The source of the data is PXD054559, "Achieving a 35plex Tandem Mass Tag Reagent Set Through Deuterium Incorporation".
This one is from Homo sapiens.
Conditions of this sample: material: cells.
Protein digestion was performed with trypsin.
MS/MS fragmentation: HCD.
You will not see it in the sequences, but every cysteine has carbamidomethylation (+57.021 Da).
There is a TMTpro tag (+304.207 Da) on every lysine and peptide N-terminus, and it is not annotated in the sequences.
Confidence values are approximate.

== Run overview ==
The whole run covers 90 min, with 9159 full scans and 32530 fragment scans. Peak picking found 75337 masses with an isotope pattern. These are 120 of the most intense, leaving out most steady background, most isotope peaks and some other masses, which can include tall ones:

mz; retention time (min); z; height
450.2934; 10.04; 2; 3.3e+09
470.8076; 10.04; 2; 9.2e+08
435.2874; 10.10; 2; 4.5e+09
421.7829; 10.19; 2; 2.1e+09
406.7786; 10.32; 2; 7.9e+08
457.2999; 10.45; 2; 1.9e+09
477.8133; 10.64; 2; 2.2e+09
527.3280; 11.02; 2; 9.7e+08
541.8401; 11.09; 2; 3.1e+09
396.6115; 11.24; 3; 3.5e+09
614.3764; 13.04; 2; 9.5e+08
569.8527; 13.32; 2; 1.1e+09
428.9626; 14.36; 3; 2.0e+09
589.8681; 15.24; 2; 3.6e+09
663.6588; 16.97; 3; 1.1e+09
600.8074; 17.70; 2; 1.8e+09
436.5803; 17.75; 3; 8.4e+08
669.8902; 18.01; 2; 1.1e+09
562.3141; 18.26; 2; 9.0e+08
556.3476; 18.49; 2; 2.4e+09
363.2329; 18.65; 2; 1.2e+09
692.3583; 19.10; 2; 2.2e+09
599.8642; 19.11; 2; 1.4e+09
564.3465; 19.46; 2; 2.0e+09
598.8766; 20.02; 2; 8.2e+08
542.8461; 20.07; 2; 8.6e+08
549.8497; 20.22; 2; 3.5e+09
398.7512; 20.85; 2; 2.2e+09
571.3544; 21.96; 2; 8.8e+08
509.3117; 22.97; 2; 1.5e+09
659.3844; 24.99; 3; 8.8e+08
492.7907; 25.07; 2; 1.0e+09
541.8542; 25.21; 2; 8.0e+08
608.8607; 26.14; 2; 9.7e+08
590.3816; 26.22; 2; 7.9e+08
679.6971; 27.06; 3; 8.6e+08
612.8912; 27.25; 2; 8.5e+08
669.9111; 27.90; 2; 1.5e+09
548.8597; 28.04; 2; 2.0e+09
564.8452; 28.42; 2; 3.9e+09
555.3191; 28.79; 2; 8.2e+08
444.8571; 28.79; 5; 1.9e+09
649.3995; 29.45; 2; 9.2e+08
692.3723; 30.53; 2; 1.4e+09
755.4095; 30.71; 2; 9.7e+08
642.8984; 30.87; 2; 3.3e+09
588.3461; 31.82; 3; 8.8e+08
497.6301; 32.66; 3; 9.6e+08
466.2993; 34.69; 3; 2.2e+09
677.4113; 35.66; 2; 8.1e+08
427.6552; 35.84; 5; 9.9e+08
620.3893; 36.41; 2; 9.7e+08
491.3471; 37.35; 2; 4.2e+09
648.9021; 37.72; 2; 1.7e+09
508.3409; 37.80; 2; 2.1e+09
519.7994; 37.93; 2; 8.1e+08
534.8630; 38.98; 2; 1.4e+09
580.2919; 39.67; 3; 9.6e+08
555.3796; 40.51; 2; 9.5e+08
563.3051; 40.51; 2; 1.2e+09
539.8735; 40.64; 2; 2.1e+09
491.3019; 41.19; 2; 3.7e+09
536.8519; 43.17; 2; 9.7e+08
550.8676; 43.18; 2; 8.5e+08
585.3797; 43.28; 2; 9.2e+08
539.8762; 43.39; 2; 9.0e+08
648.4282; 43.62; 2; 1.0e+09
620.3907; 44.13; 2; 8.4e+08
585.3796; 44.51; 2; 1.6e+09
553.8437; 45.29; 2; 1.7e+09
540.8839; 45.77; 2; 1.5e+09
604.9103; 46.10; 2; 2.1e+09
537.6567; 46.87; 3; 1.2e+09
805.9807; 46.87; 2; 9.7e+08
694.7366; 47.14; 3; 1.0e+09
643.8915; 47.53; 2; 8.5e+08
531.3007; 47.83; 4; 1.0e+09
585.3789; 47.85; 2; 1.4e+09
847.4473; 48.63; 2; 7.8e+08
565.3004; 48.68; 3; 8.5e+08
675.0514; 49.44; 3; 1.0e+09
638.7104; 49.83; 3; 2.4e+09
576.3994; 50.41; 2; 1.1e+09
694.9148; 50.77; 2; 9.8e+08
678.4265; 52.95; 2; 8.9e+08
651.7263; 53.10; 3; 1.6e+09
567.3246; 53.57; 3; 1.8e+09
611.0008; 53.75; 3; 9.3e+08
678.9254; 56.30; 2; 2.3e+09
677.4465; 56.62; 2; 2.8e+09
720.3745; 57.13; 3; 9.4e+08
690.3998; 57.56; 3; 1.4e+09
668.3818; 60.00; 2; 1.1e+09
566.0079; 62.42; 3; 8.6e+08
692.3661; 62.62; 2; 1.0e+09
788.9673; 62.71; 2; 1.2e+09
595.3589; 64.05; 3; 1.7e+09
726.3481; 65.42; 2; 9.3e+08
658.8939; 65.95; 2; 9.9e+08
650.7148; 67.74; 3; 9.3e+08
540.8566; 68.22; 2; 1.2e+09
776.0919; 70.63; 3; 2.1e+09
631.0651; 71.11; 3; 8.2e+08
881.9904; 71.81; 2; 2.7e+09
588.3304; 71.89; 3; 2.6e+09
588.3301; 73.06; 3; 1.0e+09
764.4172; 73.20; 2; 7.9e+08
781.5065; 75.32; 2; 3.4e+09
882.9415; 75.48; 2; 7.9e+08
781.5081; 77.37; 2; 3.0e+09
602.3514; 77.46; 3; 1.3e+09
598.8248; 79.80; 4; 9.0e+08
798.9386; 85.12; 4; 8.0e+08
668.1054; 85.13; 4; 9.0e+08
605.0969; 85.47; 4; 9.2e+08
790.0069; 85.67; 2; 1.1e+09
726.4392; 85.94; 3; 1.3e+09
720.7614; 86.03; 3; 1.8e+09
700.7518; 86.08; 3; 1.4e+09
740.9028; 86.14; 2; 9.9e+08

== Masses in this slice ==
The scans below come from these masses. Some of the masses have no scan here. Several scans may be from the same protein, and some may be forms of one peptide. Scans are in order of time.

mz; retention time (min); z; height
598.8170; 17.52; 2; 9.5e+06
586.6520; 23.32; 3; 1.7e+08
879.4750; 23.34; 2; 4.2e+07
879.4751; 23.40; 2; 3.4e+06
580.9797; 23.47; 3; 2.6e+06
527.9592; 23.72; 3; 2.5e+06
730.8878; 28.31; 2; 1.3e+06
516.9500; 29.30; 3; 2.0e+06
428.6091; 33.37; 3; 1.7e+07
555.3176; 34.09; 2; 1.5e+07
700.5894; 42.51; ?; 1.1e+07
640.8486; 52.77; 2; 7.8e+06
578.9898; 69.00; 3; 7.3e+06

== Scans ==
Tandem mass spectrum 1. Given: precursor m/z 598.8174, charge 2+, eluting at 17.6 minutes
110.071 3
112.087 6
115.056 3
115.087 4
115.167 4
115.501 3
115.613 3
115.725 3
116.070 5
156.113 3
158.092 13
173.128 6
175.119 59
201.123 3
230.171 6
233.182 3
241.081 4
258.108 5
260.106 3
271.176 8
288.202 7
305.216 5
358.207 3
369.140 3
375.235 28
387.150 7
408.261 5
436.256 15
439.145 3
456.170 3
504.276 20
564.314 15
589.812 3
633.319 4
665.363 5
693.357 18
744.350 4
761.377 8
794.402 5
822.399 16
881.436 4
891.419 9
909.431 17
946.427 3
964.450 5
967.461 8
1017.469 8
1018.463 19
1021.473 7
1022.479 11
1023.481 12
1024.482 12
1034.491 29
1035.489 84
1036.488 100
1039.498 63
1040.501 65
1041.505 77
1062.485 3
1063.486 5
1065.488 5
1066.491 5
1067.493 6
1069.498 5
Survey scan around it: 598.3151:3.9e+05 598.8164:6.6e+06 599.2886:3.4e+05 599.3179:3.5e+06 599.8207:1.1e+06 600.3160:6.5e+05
Fragment assignments: 175.12 is y1 +R, 288.20 is y2 +L, 375.24 is y3 +S, 504.28 is y4 +E, 633.32 is y5 +E, 761.38 is y6 +Q, 436.26 is b1 +M, 564.31 is b2 +Q, 693.36 is b3 +E, 822.40 is b4 +E, 909.43 is b5 +S, 158.09 is y1-NH3, 271.18 is y2-NH3, 358.21 is y3-NH3, 744.35 is y6-NH3, 891.42 is b5-H2O, 408.26 is a1, 665.36 is a3, 794.40 is a4, 881.44 is a5, 589.81 is p-H2O^2, 369.14 is QEE-H2O internal, 387.15 is QEE internal, 112.09 is imm. R-NH3, 305.22 is whole tag
Peptide: MQEESLR [firm, 99%]

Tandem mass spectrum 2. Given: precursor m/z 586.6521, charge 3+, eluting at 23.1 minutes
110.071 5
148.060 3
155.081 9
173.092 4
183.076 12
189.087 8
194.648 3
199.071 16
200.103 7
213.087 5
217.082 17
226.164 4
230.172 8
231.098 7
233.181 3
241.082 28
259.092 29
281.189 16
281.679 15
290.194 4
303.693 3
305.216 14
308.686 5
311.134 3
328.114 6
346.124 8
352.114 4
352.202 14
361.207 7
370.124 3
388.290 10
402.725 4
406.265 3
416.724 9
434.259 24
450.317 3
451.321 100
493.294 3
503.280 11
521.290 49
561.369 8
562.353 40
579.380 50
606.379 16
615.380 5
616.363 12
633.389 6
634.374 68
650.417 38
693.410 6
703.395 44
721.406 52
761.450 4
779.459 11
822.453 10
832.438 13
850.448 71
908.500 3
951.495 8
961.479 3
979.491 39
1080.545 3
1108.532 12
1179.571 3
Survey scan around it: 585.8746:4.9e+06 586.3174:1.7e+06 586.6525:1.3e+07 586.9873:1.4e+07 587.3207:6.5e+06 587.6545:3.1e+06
Fragment assignments: 451.32 is y1 +K, 226.16 is y1^2, 579.38 is y2 +Q, 290.19 is y2^2, 650.42 is y3 +A, 779.46 is y4 +E, 908.50 is y5 +E, 434.26 is b1 +E, 521.29 is b2 +S, 634.37 is b3 +L, 721.41 is b4 +S, 850.45 is b5 +E, 979.49 is b6 +E, 1108.53 is b7 +E, 1179.57 is b8 +A, 561.37 is y2-H2O, 562.35 is y2-NH3, 281.68 is y2-NH3^2, 633.39 is y3-NH3, 761.45 is y4-H2O, 503.28 is b2-H2O, 616.36 is b3-H2O, 703.40 is b4-H2O, 832.44 is b5-H2O, 961.48 is b6-H2O, 406.27 is a1, 493.29 is a2, 606.38 is a3, 693.41 is a4, 822.45 is a5, 951.50 is a6, 1080.55 is a7, 189.09 is SE-CO internal, 199.07 is SE-H2O internal, 200.10 is AQ internal, 217.08 is SE internal, 231.10 is EE-CO internal, 241.08 is EE-H2O internal, 259.09 is EE internal, 328.11 is SEE-H2O internal, 346.12 is SEE internal, 305.22 is whole tag
Peptide: ESLSEEEAQK [firm, 99%]

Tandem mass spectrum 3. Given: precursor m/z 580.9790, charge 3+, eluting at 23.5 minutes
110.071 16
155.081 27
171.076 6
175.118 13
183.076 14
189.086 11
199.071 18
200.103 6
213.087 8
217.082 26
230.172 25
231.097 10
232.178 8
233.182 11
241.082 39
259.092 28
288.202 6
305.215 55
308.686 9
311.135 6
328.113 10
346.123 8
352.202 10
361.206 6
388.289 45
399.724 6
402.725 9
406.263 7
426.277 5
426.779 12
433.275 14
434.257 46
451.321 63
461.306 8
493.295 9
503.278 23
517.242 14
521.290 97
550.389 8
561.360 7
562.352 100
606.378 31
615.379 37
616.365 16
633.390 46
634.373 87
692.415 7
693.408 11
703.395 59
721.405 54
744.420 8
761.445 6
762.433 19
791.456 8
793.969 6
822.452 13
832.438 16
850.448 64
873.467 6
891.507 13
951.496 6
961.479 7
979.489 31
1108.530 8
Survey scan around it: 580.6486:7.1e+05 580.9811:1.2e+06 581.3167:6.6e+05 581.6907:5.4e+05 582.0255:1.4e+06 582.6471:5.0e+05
Against scan 2, the neutral mass is about 17.02 Da lighter. The peaks in common include scan 2's b1, b2, b3, b4, b5, b6, b7 and y1. Shifted by that mass: scan 2's y2 to 562.35, y3 to 633.39, y4 to 762.43.
Fragment assignments: 451.32 is y1 +K, 562.35 is y2 +Q(-17.03), 633.39 is y3 +A, 762.43 is y4 +E, 434.26 is b1 +E, 521.29 is b2 +S, 634.37 is b3 +L, 721.41 is b4 +S, 850.45 is b5 +E, 979.49 is b6 +E, 1108.53 is b7 +E, 615.38 is y3-H2O, 308.69 is y3-NH3^2, 744.42 is y4-H2O, 873.47 is y5-H2O, 503.28 is b2-H2O, 616.37 is b3-H2O, 703.40 is b4-H2O, 832.44 is b5-H2O, 961.48 is b6-H2O, 406.26 is a1, 493.30 is a2, 606.38 is a3, 693.41 is a4, 822.45 is a5, 951.50 is a6, 155.08 is AQ(-17.03)-CO internal, 183.08 is AQ(-17.03) internal, 189.09 is SE-CO internal, 199.07 is SE-H2O internal, 217.08 is SE internal, 231.10 is EE-CO internal, 241.08 is EE-H2O internal, 259.09 is EE internal, 328.11 is SEE-H2O internal, 346.12 is SEE internal, 305.22 is whole tag
Peptide: ESLSEEEAQ(-17.03)K [fair, 75%] or something else [speculative, 25%]

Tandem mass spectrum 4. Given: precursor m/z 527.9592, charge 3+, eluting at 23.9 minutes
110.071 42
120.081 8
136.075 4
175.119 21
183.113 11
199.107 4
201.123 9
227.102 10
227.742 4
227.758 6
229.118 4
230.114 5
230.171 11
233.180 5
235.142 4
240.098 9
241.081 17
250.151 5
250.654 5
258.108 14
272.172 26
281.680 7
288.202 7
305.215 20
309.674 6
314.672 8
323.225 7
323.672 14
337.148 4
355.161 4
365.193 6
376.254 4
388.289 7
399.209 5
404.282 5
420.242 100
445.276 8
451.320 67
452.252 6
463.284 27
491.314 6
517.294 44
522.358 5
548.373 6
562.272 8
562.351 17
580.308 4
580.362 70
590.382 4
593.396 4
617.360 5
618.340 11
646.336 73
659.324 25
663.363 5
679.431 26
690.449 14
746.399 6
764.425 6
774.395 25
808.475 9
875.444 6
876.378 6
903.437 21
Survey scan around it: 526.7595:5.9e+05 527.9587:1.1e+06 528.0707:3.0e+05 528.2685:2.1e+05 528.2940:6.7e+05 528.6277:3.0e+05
Fragment assignments: 451.32 is y1 +K, 580.36 is y2 +E, 679.43 is y3 +V, 808.48 is y4 +E, 420.24 is b1 +D, 517.29 is b2 +P, 646.34 is b3 +E, 774.40 is b4 +Q, 903.44 is b5 +E, 562.35 is y2-H2O, 281.68 is y2-H2O^2, 618.34 is a3, 746.40 is a4, 875.44 is a5, 199.11 is PE-CO internal, 201.12 is EV-CO internal, 227.10 is PE internal, 229.12 is EV internal, 230.11 is EQ-CO internal, 240.10 is EQ-H2O internal, 258.11 is EQ internal, 337.15 is PEQ-H2O internal, 355.16 is PEQ internal, 305.22 is whole tag
Peptide: DPEQEVEK [firm, 99%]

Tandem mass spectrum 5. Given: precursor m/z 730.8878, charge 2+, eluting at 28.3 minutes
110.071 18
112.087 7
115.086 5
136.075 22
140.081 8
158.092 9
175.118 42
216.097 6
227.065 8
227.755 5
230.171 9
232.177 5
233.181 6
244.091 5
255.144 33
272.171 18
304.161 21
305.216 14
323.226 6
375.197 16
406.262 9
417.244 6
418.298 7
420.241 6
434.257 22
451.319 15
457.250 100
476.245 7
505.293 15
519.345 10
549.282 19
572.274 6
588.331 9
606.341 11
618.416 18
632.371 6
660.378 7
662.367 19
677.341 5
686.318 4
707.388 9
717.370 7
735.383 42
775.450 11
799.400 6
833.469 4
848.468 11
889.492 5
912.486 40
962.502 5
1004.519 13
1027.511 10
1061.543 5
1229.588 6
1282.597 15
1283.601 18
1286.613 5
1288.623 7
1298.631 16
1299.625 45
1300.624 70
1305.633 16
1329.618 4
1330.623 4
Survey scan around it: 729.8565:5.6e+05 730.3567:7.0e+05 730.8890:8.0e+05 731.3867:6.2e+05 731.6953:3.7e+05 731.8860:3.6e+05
Fragment assignments: 175.12 is y1 +R, 272.17 is y2 +P, 457.25 is y4 +GQ, 572.27 is y5 +N(+0.98), 686.32 is y6 +N, 799.40 is y7 +L, 912.49 is y8 +L, 1027.51 is y9 +D, 434.26 is b1 +E, 549.28 is b2 +D, 662.37 is b3 +L, 775.45 is b4 +L, 889.49 is b5 +N, 1004.52 is b6 +N(+0.98), 1061.54 is b7 +G, 158.09 is y1-NH3, 255.14 is y2-NH3, 406.26 is a1, 112.09 is imm. R-NH3, 305.22 is whole tag
Peptide: EDLLNN(+0.98)GQPR [firm, 99%]

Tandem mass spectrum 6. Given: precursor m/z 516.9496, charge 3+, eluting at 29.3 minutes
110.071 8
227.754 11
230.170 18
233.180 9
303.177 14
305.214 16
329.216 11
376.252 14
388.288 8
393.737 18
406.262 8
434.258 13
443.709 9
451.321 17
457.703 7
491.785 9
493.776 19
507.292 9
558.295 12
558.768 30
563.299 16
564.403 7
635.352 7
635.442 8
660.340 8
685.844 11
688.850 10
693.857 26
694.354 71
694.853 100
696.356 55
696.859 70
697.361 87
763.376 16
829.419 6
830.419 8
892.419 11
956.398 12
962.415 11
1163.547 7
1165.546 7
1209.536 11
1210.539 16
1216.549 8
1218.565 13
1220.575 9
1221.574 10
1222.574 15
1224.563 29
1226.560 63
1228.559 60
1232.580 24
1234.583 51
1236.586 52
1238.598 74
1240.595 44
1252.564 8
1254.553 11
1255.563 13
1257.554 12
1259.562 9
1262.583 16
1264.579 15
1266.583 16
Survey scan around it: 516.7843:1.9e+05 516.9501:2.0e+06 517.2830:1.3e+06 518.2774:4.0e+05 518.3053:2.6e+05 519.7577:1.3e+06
Fragment assignments: 451.32 is y1 +K, 564.40 is y2 +L, 635.44 is y3 +A, 393.74 is y4^2 +E(+21.98), 493.78 is y6^2 +AE, 558.30 is y7^2 +E, 434.26 is b1 +E, 563.30 is b2 +E, 763.38 is b4 +AE, 406.26 is a1, 305.21 is whole tag
Peptide: EEAEEALK, carrying a sodium ion in place of a proton (+21.982 Da) at an undetermined site [tentative, 40%] or something else [tentative, 60%]

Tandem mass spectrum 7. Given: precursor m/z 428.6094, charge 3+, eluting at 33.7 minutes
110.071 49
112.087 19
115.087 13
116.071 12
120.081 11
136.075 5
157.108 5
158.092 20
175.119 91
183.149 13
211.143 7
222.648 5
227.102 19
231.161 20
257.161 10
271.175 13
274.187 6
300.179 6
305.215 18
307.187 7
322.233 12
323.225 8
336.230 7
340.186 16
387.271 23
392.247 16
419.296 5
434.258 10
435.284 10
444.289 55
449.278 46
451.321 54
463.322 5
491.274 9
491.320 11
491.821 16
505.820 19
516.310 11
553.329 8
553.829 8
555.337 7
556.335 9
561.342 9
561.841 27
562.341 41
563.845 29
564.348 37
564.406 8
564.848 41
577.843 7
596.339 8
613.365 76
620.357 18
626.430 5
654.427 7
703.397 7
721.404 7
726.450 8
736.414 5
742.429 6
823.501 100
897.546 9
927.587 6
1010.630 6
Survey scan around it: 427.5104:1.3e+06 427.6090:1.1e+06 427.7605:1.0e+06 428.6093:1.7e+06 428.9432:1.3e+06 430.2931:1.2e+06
Fragment assignments: 175.12 is y1 +R, 274.19 is y2 +V, 387.27 is y3 +L, 516.31 is y4 +E, 613.37 is y5 +P, 307.19 is y5^2, 726.45 is y6 +L, 823.50 is y7 +P, 231.16 is b1^2 +R, 336.23 is b3^2 +PL, 897.55 is b5 +PE, 449.28 is b5^2, 1010.63 is b6 +L, 505.82 is b6^2, 157.11 is y1-H2O, 158.09 is y1-NH3, 257.16 is y2-NH3, 596.34 is y5-NH3, 271.18 is b2-NH3^2, 654.43 is b3-NH3, 183.15 is PL-CO internal, 211.14 is PL internal, 227.10 is PE internal, 340.19 is LPE internal, 112.09 is imm. R-NH3, 305.22 is whole tag
Peptide: RPLPELVR [firm, 99%]

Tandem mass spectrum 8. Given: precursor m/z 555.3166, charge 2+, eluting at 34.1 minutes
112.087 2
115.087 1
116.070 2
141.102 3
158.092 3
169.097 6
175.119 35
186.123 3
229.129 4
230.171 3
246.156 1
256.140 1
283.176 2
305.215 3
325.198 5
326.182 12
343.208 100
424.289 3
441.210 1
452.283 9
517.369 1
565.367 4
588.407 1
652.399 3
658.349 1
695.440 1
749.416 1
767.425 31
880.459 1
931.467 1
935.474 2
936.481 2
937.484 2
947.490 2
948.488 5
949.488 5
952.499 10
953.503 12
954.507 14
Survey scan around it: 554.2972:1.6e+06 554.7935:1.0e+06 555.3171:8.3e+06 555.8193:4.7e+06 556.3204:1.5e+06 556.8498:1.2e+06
Fragment assignments: 175.12 is y1 +R, 246.16 is y2 +A, 343.21 is y3 +P, 658.35 is y6 +LSD, 452.28 is b1 +F, 565.37 is b2 +L, 652.40 is b3 +S, 767.43 is b4 +D, 158.09 is y1-NH3, 229.13 is y2-NH3, 325.20 is y3-H2O, 326.18 is y3-NH3, 441.21 is y4-NH3, 749.42 is b4-H2O, 424.29 is a1, 141.10 is PA-CO internal, 169.10 is PA internal, 112.09 is imm. R-NH3, 305.22 is whole tag
Peptide: FLSDPAR [firm, 99%]

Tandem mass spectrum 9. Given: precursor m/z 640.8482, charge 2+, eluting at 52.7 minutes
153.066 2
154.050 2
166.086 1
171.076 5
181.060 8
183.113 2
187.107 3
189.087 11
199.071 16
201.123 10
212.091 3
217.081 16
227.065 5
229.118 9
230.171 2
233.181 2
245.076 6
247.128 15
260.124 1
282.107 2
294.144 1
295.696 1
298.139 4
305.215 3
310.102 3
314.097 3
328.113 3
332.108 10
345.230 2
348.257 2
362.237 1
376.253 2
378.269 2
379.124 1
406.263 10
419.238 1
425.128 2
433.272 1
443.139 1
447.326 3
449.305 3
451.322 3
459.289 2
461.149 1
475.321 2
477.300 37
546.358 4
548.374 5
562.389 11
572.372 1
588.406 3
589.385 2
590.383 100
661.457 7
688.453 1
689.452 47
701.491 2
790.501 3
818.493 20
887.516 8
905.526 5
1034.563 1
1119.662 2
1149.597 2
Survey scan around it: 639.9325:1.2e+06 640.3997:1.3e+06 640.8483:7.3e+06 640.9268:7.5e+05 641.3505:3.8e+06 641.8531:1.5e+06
Fragment assignments: 247.13 is y2 +DL, 406.26 is b1 +T, 477.30 is b2 +A, 590.38 is b3 +L, 689.45 is b4 +V, 818.49 is b5 +E, 905.53 is b6 +S, 1034.56 is b7 +E, 1149.60 is b8 +D, 229.12 is y2-H2O, 459.29 is b2-H2O, 572.37 is b3-H2O, 887.52 is b6-H2O, 378.27 is a1, 449.31 is a2, 562.39 is a3, 661.46 is a4, 790.50 is a5, 189.09 is ES-CO internal, 199.07 is ES-H2O internal, 217.08 is ES internal, 227.07 is ED-H2O internal, 245.08 is ED internal, 314.10 is SED-H2O internal, 332.11 is SED internal, 461.15 is ESED internal, 305.22 is whole tag
Peptide: TALVESEDL [firm, 99%]

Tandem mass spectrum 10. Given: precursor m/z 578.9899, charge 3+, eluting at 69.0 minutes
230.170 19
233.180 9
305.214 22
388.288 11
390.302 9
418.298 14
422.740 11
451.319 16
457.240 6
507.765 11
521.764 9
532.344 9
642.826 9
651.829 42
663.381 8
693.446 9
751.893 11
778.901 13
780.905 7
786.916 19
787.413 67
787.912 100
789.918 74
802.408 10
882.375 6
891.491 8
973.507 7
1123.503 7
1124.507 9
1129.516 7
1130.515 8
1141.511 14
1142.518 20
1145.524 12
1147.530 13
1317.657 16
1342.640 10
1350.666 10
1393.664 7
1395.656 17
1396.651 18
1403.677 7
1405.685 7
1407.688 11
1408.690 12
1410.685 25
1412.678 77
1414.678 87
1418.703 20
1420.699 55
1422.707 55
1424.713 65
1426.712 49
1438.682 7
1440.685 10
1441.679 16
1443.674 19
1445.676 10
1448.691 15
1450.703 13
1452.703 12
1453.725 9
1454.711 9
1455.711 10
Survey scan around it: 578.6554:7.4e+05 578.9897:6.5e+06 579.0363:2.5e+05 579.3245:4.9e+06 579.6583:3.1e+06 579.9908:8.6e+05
Fragment assignments: 451.32 is y1 +K, 693.45 is y3 +EL, 1317.66 is y8, 418.30 is b1 +L, 532.34 is b2 +N, 390.30 is a1, 305.21 is whole tag
Peptide: LNEMSYELK [good, 90%]

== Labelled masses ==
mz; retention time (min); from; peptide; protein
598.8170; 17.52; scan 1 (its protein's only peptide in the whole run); MQEESLR; SLAIN2 (rests on one peptide)
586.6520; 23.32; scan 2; ESLSEEEAQK; SRRT
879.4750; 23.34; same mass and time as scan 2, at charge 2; ESLSEEEAQK; SRRT
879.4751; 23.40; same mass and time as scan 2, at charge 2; ESLSEEEAQK; SRRT
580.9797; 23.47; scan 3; ESLSEEEAQ(-17.03)K (uncertain); SRRT, if the peptide is right
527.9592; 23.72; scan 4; DPEQEVEK; SRRT
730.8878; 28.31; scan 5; EDLLNN(+0.98)GQPR; PALLD
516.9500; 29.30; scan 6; EEAEEALK with a sodium ion in place of a proton (+21.982 Da) (unlocalised) (only a guess); SRRT, if the peptide is right
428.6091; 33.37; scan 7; RPLPELVR; USP13
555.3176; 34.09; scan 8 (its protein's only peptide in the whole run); FLSDPAR; METTL2B (rests on one peptide)
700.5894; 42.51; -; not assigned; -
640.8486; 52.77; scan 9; TALVESEDL; PALLD
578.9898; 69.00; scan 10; LNEMSYELK; PDE4DIP

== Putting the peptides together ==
- Scans 2 and 4: 2 peptides of Serrate RNA effector molecule homolog (SRRT, Q9BXP5). These scans cover residues 678-687 and 692-699 of its 876 residues. Scans 3 and 6 may belong here too.
- Scans 5 and 9: 2 peptides of Palladin (PALLD, Q8WX93). These scans cover residues 916-925 and 1375-1383 of its 1383 residues.